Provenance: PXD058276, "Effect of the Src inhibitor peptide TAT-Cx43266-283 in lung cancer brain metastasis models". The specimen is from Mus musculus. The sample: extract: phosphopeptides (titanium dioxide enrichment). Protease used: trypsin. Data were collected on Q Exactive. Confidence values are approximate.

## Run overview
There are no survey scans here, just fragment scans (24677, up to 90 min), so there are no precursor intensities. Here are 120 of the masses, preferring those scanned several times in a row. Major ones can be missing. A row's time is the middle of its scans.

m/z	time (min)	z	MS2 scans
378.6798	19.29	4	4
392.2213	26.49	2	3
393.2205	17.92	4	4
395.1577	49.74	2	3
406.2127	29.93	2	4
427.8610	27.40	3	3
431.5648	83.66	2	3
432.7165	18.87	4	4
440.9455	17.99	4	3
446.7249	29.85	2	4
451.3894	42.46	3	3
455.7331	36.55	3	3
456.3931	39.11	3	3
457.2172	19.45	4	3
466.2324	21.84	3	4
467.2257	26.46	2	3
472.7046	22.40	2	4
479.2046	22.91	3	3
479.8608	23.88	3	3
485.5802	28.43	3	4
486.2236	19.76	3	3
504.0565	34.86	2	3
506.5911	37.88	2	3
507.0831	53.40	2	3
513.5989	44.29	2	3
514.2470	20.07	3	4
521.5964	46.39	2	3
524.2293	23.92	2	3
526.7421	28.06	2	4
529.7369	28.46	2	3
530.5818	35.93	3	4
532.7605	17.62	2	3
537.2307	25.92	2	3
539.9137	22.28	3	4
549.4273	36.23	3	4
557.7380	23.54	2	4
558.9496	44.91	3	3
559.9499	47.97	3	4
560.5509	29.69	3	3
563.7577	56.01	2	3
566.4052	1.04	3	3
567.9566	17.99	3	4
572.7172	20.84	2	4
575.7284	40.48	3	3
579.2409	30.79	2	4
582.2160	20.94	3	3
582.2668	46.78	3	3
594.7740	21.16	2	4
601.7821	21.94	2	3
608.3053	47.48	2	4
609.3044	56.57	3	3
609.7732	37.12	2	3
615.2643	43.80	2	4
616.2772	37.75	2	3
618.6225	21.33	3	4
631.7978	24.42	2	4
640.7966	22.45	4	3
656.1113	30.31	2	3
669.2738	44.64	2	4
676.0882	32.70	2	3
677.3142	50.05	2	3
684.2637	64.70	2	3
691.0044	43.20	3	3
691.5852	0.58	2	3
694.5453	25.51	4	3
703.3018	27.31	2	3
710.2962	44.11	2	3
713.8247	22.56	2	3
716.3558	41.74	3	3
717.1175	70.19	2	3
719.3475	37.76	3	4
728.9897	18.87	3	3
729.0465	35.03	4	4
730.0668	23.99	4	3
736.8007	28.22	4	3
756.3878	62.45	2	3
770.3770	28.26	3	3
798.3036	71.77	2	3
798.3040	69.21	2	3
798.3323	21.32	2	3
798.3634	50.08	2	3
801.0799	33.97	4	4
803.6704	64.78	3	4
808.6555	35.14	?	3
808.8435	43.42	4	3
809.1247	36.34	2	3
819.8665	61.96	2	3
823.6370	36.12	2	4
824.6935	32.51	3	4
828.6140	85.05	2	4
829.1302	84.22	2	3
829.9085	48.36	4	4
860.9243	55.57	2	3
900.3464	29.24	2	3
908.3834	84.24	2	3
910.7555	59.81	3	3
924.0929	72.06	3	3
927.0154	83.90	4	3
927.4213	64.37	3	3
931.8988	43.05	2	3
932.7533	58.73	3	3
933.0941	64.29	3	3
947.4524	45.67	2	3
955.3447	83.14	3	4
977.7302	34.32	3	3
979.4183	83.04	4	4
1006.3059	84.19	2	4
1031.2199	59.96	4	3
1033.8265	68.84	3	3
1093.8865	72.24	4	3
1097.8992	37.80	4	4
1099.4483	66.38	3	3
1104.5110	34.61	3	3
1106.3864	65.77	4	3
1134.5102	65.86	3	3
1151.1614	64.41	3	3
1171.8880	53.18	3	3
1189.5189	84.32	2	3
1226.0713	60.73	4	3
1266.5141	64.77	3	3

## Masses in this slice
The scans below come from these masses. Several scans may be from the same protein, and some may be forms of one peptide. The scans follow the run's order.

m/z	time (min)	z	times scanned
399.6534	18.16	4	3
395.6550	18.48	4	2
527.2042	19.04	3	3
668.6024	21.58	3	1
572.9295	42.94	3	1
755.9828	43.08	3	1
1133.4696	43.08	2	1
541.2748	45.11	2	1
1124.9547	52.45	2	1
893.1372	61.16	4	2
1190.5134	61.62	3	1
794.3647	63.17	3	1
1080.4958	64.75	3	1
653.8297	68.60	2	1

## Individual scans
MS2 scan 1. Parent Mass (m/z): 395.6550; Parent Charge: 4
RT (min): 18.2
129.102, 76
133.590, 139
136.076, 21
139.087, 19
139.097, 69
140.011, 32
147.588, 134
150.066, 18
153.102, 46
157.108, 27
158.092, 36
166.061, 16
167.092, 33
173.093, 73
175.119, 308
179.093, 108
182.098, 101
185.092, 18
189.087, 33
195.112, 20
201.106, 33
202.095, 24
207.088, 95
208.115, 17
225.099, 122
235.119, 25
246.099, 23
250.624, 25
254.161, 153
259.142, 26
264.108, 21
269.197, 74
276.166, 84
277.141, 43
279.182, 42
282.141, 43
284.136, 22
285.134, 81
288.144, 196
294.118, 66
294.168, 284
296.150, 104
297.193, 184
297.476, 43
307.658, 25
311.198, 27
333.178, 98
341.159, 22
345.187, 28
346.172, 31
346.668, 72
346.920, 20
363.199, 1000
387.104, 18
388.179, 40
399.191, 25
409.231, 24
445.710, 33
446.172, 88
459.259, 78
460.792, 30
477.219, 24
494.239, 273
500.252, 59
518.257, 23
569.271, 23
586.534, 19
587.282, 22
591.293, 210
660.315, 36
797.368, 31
Plausible peptides:
#1 RHS[Phospho]HSHS[Phospho]PMSTR (uncertain)
#2 RHSHS[Phospho]HS[Phospho]PMSTR (uncertain)
Too few site-determining ions to place the modification firmly.
Protein: Transformer-2 protein homolog beta (Tra2b, P62996)
Marked peaks for the first candidate: {"y1": 175.119, "y2": 276.166, "y3": 363.199, "y4": 494.239, "y5": 591.293, "y5(2+)": 296.150, "b2": 294.168, "b2(2+)": 147.588, "y1-18": 157.108, "y1-17": 158.092, "y2-17": 259.142, "y3-18": 345.187, "y3-17": 346.172, "y6-98": 660.315, "y7-98": 797.368, "y7-98(2+)": 399.191, "b2-17": 277.141, "b3-98(2+)": 182.098, "b4-98": 500.252, "b5-98": 587.282, "b7-98(2+)": 446.172, "int ST": 189.087, "int HS-18": 207.088, "int HS": 225.099}

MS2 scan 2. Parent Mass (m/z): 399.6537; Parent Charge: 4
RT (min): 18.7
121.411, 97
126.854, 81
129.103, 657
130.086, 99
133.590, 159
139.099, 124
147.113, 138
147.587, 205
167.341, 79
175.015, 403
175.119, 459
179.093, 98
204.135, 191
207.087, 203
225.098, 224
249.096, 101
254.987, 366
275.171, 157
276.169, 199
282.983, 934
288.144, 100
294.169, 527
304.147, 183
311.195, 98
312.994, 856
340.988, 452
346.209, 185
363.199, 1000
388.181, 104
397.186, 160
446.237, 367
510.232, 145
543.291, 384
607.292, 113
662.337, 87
Plausible peptides:
#1 RHSHS[Phospho]HS[Phospho]PM[Oxidation]STR (uncertain)
#2 RHS[Phospho]HSHS[Phospho]PM[Oxidation]STR (outside chance)
#3 RHS[Phospho]HS[Phospho]HSPM[Oxidation]STR (outside chance)
Too few site-determining ions to place the modification firmly.
Protein: Transformer-2 protein homolog beta (Tra2b, P62996)
Marked peaks for the first candidate: {"y1": 175.119, "y2": 276.169, "y3": 363.199, "y4": 510.232, "y5": 607.292, "y5(2+)": 304.147, "b2": 294.169, "b2(2+)": 147.587, "y4-64": 446.237, "y5-64": 543.291}

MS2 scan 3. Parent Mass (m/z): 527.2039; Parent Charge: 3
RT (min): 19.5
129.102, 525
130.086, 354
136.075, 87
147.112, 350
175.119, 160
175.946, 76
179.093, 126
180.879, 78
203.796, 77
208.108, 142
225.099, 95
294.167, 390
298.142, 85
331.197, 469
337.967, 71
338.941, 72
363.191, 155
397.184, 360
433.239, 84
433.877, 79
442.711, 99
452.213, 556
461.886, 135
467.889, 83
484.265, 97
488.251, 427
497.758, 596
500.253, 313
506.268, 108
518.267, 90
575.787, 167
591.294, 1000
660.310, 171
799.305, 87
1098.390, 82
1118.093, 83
Plausible peptides:
#1 RHSHS[Phospho]HS[Phospho]PMSTR (uncertain)
#2 RHS[Phospho]HSHS[Phospho]PMSTR (uncertain)
Too few site-determining ions to place the modification firmly.
Protein: Transformer-2 protein homolog beta (Tra2b, P62996)
Marked peaks for the first candidate: {"y1": 175.119, "y5": 591.294, "b2": 294.167, "b4": 518.267, "y6-98": 660.310, "b3-18": 363.191, "b4-18": 500.253}

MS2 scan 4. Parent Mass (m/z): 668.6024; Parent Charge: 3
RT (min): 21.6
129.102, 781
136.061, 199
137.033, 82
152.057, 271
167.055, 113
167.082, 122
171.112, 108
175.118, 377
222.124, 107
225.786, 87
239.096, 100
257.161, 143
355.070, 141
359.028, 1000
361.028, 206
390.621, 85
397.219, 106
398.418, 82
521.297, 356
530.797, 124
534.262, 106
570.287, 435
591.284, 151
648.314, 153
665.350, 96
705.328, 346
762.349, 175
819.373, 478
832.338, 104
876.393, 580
Plausible peptides:
#1 KQS[Phospho]AGPNS[Phospho]PTGGGGGGGSGGTR (probable)
Protein: Zinc finger SWIM domain-containing protein 8 (Zswim8, Q3UHH1)
Marked peaks: {"y1": 175.118, "y6": 534.262, "y7": 591.284, "y9": 705.328, "y10": 762.349, "y11": 819.373, "y12": 876.393, "b2": 257.161, "b4-98": 397.219, "b4-18(2+)": 239.096, "b8-98": 832.338}

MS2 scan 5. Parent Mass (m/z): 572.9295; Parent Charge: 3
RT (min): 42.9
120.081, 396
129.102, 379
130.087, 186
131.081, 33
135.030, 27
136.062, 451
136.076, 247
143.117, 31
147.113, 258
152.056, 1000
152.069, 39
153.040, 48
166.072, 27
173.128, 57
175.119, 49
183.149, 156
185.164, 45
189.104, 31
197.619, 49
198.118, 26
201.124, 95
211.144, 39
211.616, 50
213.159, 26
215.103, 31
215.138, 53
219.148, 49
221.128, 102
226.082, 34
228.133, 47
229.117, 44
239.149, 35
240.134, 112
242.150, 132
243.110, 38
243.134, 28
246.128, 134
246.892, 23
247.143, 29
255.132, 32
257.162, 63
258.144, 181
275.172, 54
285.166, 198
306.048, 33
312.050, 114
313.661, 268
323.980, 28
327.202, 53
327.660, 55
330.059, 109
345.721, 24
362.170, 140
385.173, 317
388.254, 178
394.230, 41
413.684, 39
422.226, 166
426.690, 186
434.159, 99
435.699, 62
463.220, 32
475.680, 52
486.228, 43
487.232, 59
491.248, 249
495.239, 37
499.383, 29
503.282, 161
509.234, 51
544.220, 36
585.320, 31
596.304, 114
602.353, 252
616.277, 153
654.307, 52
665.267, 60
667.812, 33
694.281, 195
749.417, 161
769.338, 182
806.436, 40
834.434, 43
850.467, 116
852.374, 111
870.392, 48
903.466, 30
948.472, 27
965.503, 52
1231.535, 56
Plausible peptides:
#1 RQHS[Phospho]YDTFVDLQK (secure)
Protein: Glutamate receptor ionotropic, NMDA 2B (Grin2b, Q01097)
Marked peaks: {"y1": 147.113, "y2": 275.172, "y3": 388.254, "y4": 503.282, "y5": 602.353, "y6": 749.417, "y7": 850.467, "y8": 965.503, "b2": 285.166, "b3": 422.226, "b3(2+)": 211.616, "b6(2+)": 434.159, "b10(2+)": 665.267, "y1-18": 129.102, "y1-17": 130.087, "y2-18": 257.162, "y2-17": 258.144, "y5-17": 585.320, "y8-17": 948.472, "y11-98(2+)": 667.812, "b4-98": 491.248, "b4-98(2+)": 246.128, "b5-98": 654.307, "b5-98(2+)": 327.660, "b6-98": 769.338, "b6-98(2+)": 385.173, "b7-98": 870.392, "b7-98(2+)": 435.699, "b7-18(2+)": 475.680, "b8-98(2+)": 509.234, "b10-98": 1231.535, "b10-98(2+)": 616.277, "a3": 394.230, "int DL-28": 201.124, "int VD": 215.103, "int FV-28": 219.148, "int DL": 229.117, "int LQ": 242.150, "int FV": 247.143, "int FVD": 362.170, "int DTFV": 463.220, "immonium F": 120.081, "immonium Y": 136.076}

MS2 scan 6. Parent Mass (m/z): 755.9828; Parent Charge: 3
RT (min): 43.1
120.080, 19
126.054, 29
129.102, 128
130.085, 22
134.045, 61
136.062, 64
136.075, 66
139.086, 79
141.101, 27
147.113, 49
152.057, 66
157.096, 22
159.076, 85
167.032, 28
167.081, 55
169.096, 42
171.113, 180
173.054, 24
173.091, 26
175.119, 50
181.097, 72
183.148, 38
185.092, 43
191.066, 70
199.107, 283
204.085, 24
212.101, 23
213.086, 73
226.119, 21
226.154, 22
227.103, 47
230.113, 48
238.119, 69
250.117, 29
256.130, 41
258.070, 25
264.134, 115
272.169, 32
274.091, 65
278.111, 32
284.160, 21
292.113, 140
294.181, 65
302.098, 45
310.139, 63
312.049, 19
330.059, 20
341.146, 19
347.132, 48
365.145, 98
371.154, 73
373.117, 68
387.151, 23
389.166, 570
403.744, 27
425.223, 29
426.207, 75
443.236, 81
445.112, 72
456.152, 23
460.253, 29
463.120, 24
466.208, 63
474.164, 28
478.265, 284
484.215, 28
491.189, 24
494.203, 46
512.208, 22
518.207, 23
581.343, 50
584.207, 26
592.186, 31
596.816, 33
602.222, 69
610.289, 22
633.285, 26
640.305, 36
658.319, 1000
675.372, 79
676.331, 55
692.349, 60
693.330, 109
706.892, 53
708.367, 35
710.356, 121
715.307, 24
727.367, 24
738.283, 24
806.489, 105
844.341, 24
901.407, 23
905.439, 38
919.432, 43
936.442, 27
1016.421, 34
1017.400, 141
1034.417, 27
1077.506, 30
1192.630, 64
Plausible peptides:
#1 QSARPST[Phospho]PEPDC[Carbamidomethyl]TQLEPTGD (favoured)
#2 QSARPS[Phospho]TPEPDC[Carbamidomethyl]TQLEPTGD (outside chance)
Too few site-determining ions to place the modification firmly.
Protein: TBC1 domain family member 1 (Tbc1d1, Q60949)
Marked peaks for the first candidate: {"y1": 134.045, "y2": 191.066, "y3": 292.113, "y4": 389.166, "y5": 518.207, "b4": 443.236, "y2-18": 173.054, "y4-18": 371.154, "b4-18": 425.223, "b4-17": 426.207, "b6-17": 610.289, "b7-98": 710.356, "b9-18": 1016.421, "b9-17": 1017.400, "int PTG-18": 238.119, "int PTG": 256.130, "int PDC[Carbamidomethyl]": 373.117, "int PDC[Carbamidomethyl]T": 474.164, "int PDC[Carbamidomethyl]TQ": 602.222, "int PDC[Carbamidomethyl]TQL": 715.307}

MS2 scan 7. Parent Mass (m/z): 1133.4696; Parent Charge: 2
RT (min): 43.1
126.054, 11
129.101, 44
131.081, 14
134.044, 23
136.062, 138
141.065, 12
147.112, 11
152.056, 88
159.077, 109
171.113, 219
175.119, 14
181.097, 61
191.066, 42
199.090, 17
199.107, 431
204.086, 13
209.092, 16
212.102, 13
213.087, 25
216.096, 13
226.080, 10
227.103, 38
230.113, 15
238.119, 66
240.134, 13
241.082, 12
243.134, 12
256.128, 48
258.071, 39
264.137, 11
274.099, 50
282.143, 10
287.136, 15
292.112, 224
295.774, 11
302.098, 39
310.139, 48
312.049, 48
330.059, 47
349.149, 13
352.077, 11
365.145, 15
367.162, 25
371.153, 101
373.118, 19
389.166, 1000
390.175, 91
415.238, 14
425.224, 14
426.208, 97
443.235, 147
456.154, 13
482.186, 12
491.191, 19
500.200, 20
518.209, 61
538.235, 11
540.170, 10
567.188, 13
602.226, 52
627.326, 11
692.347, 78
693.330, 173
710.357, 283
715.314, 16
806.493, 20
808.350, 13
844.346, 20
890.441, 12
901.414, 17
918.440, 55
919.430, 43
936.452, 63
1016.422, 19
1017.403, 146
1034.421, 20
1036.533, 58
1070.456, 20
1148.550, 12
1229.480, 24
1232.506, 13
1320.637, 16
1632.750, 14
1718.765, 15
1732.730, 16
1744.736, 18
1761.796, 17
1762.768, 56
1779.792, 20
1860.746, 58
Plausible peptides:
#1 QSARPST[Phospho]PEPDC[Carbamidomethyl]TQLEPTGD (probable)
#2 QSARPS[Phospho]TPEPDC[Carbamidomethyl]TQLEPTGD (outside chance)
Too few site-determining ions to place the modification firmly.
Protein: TBC1 domain family member 1 (Tbc1d1, Q60949)
Marked peaks for the first candidate: {"y1": 134.044, "y2": 191.066, "y3": 292.112, "y4": 389.166, "y5": 518.209, "y11": 1232.506, "b2": 216.096, "b3": 287.136, "b4": 443.235, "b6": 627.326, "b9": 1034.421, "y3-18": 274.099, "y4-18": 371.153, "y5-18": 500.200, "b4-18": 425.224, "b4-17": 426.208, "b7-98": 710.357, "b9-98": 936.452, "b9-18": 1016.422, "b9-17": 1017.403, "b11-98": 1148.550, "b11-17": 1229.480, "b16-98": 1779.792, "b16-17": 1860.746, "a4": 415.238, "int SA-28": 131.081, "int SA-18": 141.065, "int SA": 159.077, "int PT-28": 171.113, "int PT-18": 181.097, "int PT": 199.107, "int PE-18": 209.092, "int TQ-18": 212.102, "int PD": 213.087, "int PE": 227.103, "int TQ": 230.113, "int PTG-18": 238.119, "int LE": 243.134, "int PTG": 256.128, "int PDC[Carbamidomethyl]": 373.118, "int PDC[Carbamidomethyl]TQ": 602.226}

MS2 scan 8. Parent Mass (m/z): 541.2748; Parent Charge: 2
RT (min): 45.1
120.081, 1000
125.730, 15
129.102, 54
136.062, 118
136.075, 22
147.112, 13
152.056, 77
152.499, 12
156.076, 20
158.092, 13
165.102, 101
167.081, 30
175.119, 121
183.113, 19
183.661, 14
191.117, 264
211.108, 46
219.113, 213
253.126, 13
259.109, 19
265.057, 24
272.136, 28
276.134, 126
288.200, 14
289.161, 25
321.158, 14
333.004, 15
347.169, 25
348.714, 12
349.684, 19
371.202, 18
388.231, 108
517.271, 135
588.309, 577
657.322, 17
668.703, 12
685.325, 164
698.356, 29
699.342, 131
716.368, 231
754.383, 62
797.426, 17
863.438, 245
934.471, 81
Plausible peptides:
#1 FAFQAEVNR (secure)
Protein: Endoplasmin (Hsp90b1, P08113)
Marked peaks: {"y1": 175.119, "y2": 289.161, "y3": 388.231, "y4": 517.271, "y5": 588.309, "y6": 716.368, "y7": 863.438, "y8": 934.471, "b2": 219.113, "y1-17": 158.092, "y2-17": 272.136, "y3-17": 371.202, "y6-18": 698.356, "y6-17": 699.342, "y6-18(2+)": 349.684, "a2": 191.117, "int FQ": 276.134, "int AFQ": 347.169, "immonium F": 120.081}

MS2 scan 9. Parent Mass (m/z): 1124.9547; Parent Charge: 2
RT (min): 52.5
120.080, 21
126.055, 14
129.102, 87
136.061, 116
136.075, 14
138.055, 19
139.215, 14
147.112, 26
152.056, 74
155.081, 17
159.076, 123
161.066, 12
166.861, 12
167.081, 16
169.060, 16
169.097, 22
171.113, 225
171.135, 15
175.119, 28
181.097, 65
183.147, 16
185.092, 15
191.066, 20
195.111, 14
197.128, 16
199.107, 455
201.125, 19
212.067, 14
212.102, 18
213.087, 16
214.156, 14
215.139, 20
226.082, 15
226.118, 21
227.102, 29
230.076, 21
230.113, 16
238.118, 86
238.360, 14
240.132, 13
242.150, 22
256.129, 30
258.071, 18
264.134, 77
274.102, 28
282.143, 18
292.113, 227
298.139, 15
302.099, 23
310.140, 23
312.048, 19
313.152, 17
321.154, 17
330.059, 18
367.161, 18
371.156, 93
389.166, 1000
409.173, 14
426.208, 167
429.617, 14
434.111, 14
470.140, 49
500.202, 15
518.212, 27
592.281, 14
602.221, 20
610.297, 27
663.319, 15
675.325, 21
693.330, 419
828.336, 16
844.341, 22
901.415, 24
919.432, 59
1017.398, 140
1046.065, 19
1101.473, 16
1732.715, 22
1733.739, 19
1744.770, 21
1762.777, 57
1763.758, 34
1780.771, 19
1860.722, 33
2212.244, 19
Compared with scan 7, this peptide measures about 17.03 Da lighter. The peaks in common include that scan's y2, y3, y4 and y5. Moved by the same mass: that scan's b4 to 426.208, b6 to 610.297, b9 to 1017.398.
Plausible peptides:
#1 [Gln->pyro-Glu]-QSARPST[Phospho]PEPDC[Carbamidomethyl]TQLEPTGD (probable)
#2 [Gln->pyro-Glu]-QSARPS[Phospho]TPEPDC[Carbamidomethyl]TQLEPTGD (outside chance)
Too few site-determining ions to place the modification firmly.
Protein: TBC1 domain family member 1 (Tbc1d1, Q60949)
Marked peaks for the first candidate: {"y2": 191.066, "y3": 292.113, "y4": 389.166, "y5": 518.212, "b4": 426.208, "b6": 610.297, "b9": 1017.398, "b16": 1860.722, "y3-18": 274.102, "y4-18": 371.156, "y5-18": 500.202, "b6-18": 592.281, "b7-98": 693.330, "b9-98": 919.432, "b16-98": 1762.777, "int SA": 159.076, "int PS-18": 167.081, "int PT-28": 171.113, "int PT-18": 181.097, "int PS": 185.092, "int PT": 199.107, "int TQ-18": 212.102, "int PD": 213.087, "int QL-28": 214.156, "int PE": 227.102, "int TQ": 230.113, "int PTG-18": 238.118, "int QL": 242.150, "int PTG": 256.129, "int PDC[Carbamidomethyl]TQ": 602.221}

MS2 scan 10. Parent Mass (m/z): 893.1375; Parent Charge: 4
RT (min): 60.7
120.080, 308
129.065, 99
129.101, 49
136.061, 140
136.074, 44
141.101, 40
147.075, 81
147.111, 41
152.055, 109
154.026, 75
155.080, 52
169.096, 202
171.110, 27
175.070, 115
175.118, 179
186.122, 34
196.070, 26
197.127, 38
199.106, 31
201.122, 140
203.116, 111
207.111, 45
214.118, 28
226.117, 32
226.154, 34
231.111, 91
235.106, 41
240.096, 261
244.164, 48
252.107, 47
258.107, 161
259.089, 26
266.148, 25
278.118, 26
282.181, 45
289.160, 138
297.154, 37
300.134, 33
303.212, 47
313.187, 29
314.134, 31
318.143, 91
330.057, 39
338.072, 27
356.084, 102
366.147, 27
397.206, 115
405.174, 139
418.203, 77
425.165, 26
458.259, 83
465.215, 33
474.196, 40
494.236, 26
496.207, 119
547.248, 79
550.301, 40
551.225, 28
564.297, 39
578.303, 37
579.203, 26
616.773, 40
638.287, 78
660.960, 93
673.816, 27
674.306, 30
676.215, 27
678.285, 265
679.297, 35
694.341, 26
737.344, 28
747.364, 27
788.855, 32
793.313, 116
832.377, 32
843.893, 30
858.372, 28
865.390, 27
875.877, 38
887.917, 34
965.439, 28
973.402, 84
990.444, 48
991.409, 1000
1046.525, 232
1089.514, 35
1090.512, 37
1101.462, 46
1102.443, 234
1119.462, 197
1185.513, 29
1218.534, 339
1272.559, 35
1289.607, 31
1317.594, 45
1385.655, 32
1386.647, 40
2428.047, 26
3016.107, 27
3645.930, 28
Plausible peptides:
#1 SST[Phospho]FSSFDNDIENHLIGGHNVVQPTDMEENR (uncertain)
#2 S[Phospho]STFSSFDNDIENHLIGGHNVVQPTDMEENR (outside chance)
#3 SS[Phospho]TFSSFDNDIENHLIGGHNVVQPTDMEENR (outside chance)
Too few site-determining ions to place the modification firmly.
Protein: TBC1 domain family member 1 (Tbc1d1, Q60949)
Marked peaks for the first candidate: {"y1": 175.118, "y2": 289.160, "y3": 418.203, "y4": 547.248, "y5": 678.285, "y6": 793.313, "y8": 991.409, "y8(2+)": 496.207, "y9": 1119.462, "y10": 1218.534, "y11": 1317.594, "b2": 175.070, "b3": 356.084, "y8-18": 973.402, "y9-18": 1101.462, "y9-17": 1102.443, "y9-18(2+)": 551.225, "b3-98": 258.107, "b3-18": 338.072, "b4-98": 405.174, "b24-98(2+)": 1289.607, "a2": 147.075, "int IG": 171.110, "int NV-28": 186.122, "int PT": 199.106, "int FS-28": 207.111, "int NV": 214.118, "int QP": 226.117, "int FS": 235.106, "int NH": 252.107, "int EE": 259.089, "int NVV": 313.187, "int PTD": 314.134, "int GGHN": 366.147, "int IENH": 494.236, "immonium F": 120.080}

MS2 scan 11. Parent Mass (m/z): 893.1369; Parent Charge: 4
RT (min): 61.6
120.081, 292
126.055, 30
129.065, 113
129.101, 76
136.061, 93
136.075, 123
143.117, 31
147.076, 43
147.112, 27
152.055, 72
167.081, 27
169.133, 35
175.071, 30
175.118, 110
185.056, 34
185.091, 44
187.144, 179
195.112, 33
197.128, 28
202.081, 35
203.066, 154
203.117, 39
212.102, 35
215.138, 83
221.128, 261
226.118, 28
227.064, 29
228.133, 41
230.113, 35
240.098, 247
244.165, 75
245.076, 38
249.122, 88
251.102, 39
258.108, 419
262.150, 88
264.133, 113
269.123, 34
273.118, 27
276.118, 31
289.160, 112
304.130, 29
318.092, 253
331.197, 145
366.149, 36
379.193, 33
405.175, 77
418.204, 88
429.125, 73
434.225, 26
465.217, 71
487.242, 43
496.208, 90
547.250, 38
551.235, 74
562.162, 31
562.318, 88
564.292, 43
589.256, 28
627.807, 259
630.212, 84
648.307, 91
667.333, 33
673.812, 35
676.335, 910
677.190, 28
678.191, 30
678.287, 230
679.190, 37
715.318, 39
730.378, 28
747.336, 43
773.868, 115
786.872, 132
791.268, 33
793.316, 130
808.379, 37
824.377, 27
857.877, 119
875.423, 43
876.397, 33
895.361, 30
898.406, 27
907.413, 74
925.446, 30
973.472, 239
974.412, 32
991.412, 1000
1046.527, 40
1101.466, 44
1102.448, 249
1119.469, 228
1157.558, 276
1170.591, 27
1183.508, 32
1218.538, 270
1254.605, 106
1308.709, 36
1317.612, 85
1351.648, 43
Plausible peptides:
#1 SSTFSS[Phospho]FDNDIENHLIGGHNVVQPTDMEENR (uncertain)
#2 SSTFS[Phospho]SFDNDIENHLIGGHNVVQPTDMEENR (outside chance)
Too few site-determining ions to place the modification firmly.
Protein: TBC1 domain family member 1 (Tbc1d1, Q60949)
Marked peaks for the first candidate: {"y1": 175.118, "y2": 289.160, "y3": 418.204, "y4": 547.250, "y5": 678.287, "y6": 793.316, "y8": 991.412, "y8(2+)": 496.208, "y9": 1119.469, "y10": 1218.538, "y11": 1317.612, "y16(2+)": 898.406, "b2": 175.071, "b3": 276.118, "y9-18": 1101.466, "y9-17": 1102.448, "y9-18(2+)": 551.235, "b3-18": 258.108, "b4-18": 405.175, "b11-98": 1183.508, "a2": 147.076, "int IGG": 228.133, "int GGHN": 366.149, "immonium F": 120.081}

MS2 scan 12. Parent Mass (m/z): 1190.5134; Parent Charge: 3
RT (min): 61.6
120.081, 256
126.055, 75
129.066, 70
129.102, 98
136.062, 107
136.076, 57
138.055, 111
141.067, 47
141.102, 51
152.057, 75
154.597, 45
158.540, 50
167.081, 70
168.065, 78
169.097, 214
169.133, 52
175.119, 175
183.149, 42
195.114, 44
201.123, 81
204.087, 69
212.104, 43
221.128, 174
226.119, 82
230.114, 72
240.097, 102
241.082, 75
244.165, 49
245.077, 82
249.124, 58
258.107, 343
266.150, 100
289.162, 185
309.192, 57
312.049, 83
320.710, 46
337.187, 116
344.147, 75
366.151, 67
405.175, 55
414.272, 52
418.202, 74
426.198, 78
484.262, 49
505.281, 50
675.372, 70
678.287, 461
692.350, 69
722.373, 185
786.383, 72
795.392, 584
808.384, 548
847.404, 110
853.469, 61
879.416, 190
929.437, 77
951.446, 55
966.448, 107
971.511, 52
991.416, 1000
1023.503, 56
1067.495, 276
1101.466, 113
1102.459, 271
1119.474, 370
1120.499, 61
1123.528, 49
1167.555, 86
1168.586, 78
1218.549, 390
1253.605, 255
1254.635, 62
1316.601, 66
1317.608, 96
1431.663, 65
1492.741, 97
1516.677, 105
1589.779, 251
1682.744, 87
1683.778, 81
Plausible peptides:
#1 SSTFS[Phospho]SFDNDIENHLIGGHNVVQPTDMEENR (outside chance)
#2 SSTFSS[Phospho]FDNDIENHLIGGHNVVQPTDMEENR (outside chance)
#3 S[Phospho]STFSSFDNDIENHLIGGHNVVQPTDMEENR (outside chance)
#4 SS[Phospho]TFSSFDNDIENHLIGGHNVVQPTDMEENR (outside chance)
Too few site-determining ions to place the modification firmly.
Protein: TBC1 domain family member 1 (Tbc1d1, Q60949)
Marked peaks for the first candidate: {"y1": 175.119, "y2": 289.162, "y3": 418.202, "y5": 678.287, "y8": 991.416, "y9": 1119.474, "y10": 1218.549, "y11": 1317.608, "y12": 1431.663, "y15": 1682.744, "y18(2+)": 1023.503, "y9-18": 1101.466, "y9-17": 1102.459, "b3-18": 258.107, "b4-18": 405.175, "int GGHN": 366.151, "immonium F": 120.081}

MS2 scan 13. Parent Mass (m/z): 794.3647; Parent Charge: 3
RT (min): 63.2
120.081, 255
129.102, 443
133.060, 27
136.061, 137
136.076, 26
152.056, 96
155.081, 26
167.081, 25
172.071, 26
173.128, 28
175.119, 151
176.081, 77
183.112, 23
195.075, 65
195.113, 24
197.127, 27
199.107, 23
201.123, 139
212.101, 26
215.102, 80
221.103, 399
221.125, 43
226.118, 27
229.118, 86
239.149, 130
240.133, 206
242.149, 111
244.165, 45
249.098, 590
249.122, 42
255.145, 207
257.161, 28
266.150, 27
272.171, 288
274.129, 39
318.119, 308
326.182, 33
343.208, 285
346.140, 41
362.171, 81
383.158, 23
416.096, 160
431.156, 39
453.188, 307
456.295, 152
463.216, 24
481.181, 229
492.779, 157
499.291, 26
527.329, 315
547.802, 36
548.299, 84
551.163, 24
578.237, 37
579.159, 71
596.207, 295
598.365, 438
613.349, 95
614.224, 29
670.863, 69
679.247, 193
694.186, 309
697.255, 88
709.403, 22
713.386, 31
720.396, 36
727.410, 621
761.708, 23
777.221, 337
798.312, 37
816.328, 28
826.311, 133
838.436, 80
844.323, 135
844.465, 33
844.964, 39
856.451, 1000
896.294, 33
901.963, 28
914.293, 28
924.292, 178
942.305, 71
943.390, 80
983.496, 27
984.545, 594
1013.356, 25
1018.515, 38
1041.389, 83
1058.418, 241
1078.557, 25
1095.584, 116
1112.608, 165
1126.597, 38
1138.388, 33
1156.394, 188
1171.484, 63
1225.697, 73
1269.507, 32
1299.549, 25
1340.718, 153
Plausible peptides:
#1 [Gln->pyro-Glu]-QHS[Phospho]YDTFVDLQKEEAALAPR (secure)
Protein: Glutamate receptor ionotropic, NMDA 2B (Grin2b, Q01097)
Marked peaks: {"y1": 175.119, "y2": 272.171, "y3": 343.208, "y4": 456.295, "y5": 527.329, "y6": 598.365, "y7": 727.410, "y8": 856.451, "y9": 984.545, "y9(2+)": 492.779, "y10": 1112.608, "y11": 1225.697, "y11(2+)": 613.349, "y12": 1340.718, "y12(2+)": 670.863, "y13(2+)": 720.396, "y15(2+)": 844.465, "y16(2+)": 901.963, "y17(2+)": 983.496, "b2": 249.098, "b3": 416.096, "b4": 579.159, "b5": 694.186, "b7": 942.305, "b9": 1156.394, "y2-17": 255.145, "y3-17": 326.182, "y7-18": 709.403, "y8-18": 838.436, "y10-17": 1095.584, "y10-18(2+)": 547.802, "y10-17(2+)": 548.299, "b3-98": 318.119, "b4-98": 481.181, "b5-98": 596.207, "b6-98": 697.255, "b6-18": 777.221, "b7-98": 844.323, "b7-18": 924.292, "b8-98": 943.390, "b9-98": 1058.418, "b9-18": 1138.388, "b11-98": 1299.549, "a2": 221.103, "a4": 551.163, "prec-98(3+)": 761.708, "int DL-28": 201.123, "int VD": 215.102, "int DL": 229.118, "int LQ": 242.149, "int TF": 249.122, "int QK": 257.161, "int FVD": 362.171, "int DTFV": 463.216, "int LQKE": 499.291, "immonium F": 120.081, "immonium Y": 136.076, "y15(2+)+i": 844.964}

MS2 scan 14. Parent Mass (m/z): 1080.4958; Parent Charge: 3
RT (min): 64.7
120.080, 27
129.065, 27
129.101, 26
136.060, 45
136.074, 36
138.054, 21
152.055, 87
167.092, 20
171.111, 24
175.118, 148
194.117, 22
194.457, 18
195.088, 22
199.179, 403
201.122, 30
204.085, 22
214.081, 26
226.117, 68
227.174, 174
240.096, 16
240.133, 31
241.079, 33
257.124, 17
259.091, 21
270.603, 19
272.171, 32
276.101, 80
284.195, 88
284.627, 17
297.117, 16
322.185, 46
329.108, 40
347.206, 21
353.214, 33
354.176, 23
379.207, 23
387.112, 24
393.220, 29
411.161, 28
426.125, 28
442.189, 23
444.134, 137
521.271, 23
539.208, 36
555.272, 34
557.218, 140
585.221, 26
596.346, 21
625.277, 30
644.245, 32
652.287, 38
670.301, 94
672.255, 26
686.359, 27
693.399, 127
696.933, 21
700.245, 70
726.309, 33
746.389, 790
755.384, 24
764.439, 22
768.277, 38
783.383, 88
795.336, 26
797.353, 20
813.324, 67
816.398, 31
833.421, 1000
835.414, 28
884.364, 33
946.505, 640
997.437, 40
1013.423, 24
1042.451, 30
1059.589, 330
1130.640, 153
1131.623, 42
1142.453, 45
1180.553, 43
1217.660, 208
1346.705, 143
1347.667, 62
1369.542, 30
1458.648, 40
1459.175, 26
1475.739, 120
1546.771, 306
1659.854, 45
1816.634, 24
Plausible peptides:
#1 LLGSS[Phospho]DDLSSDSEGHIAEESALLSPQQAFR (uncertain)
#2 LLGS[Phospho]SDDLSSDSEGHIAEESALLSPQQAFR (outside chance)
Too few site-determining ions to place the modification firmly.
Protein: TBC1 domain family member 1 (Tbc1d1, Q60949)
Marked peaks for the first candidate: {"y1": 175.118, "y2": 322.185, "y3": 393.220, "y6": 746.389, "y7": 833.421, "y8": 946.505, "y9": 1059.589, "y11": 1217.660, "y12": 1346.705, "y13": 1475.739, "y14": 1546.771, "y15": 1659.854, "b2": 227.174, "b3": 284.195, "b7": 768.277, "y7-17": 816.398, "b4-18": 353.214, "b6-98": 555.272, "b7-98": 670.301, "b8-98": 783.383, "a2": 199.179, "int GH-28": 167.092, "int LG": 171.111, "int GH": 195.088, "int LS": 201.122, "int PQ": 226.117, "int EE-18": 241.079, "int QQ": 257.124, "int EE": 259.091, "int PQQ": 354.176, "int GHIA": 379.207, "int SEGH": 411.161, "immonium F": 120.080}

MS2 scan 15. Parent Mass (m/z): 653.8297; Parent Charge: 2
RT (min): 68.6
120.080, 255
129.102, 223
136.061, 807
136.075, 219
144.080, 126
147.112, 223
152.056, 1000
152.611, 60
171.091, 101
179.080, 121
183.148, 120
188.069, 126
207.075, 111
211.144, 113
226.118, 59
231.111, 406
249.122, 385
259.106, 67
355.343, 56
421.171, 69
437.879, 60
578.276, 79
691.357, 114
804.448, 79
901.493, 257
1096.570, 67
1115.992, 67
Plausible peptides:
#1 EFEPLLNWMK (probable)
Protein: Endoplasmin (Hsp90b1, P08113)
Marked peaks: {"y1": 147.112, "y4": 578.276, "y5": 691.357, "y6": 804.448, "y7": 901.493, "y1-18": 129.102, "b2-18": 259.106, "a2": 249.122, "immonium F": 120.080}

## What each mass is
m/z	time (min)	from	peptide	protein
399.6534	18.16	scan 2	RHSHS[Phospho]HS[Phospho]PM[Oxidation]STR (site uncertain)	Tra2b
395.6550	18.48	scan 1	RHS[Phospho]HSHS[Phospho]PMSTR (site uncertain)	Tra2b
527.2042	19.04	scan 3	RHSHS[Phospho]HS[Phospho]PMSTR (site uncertain)	Tra2b
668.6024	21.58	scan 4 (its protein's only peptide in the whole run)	KQS[Phospho]AGPNS[Phospho]PTGGGGGGGSGGTR	Zswim8 (rests on one peptide)
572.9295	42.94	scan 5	RQHS[Phospho]YDTFVDLQK	Grin2b
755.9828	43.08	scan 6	QSARPST[Phospho]PEPDC[Carbamidomethyl]TQLEPTGD (site uncertain)	Tbc1d1
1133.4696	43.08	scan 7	QSARPST[Phospho]PEPDC[Carbamidomethyl]TQLEPTGD (site uncertain)	Tbc1d1
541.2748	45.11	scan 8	FAFQAEVNR	Hsp90b1
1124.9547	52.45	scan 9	[Gln->pyro-Glu]-QSARPST[Phospho]PEPDC[Carbamidomethyl]TQLEPTGD (site uncertain)	Tbc1d1
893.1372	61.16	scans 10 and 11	SSTFSS[Phospho]FDNDIENHLIGGHNVVQPTDMEENR (site uncertain)	Tbc1d1
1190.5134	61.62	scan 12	SSTFS[Phospho]SFDNDIENHLIGGHNVVQPTDMEENR (site uncertain)	Tbc1d1
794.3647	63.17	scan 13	[Gln->pyro-Glu]-QHS[Phospho]YDTFVDLQKEEAALAPR	Grin2b
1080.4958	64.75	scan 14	LLGSS[Phospho]DDLSSDSEGHIAEESALLSPQQAFR (site uncertain)	Tbc1d1
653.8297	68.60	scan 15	EFEPLLNWMK	Hsp90b1

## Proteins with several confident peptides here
- Scans 5 and 13: 2 peptides of Glutamate receptor ionotropic, NMDA 2B (Grin2b, Q01097). These scans cover residues 1300-1320 of its 1482 residues.
- Scans 6, 7, 9, 10, 11, 12 and 14: 3 peptides of TBC1 domain family member 1 (Tbc1d1, Q60949). These scans cover residues 251-281, 556-585 and 1236-1255 of its 1255 residues.
- Scans 8 and 15: 2 peptides of Endoplasmin (Hsp90b1, P08113). These scans cover residues 76-84 and 614-623 of its 802 residues.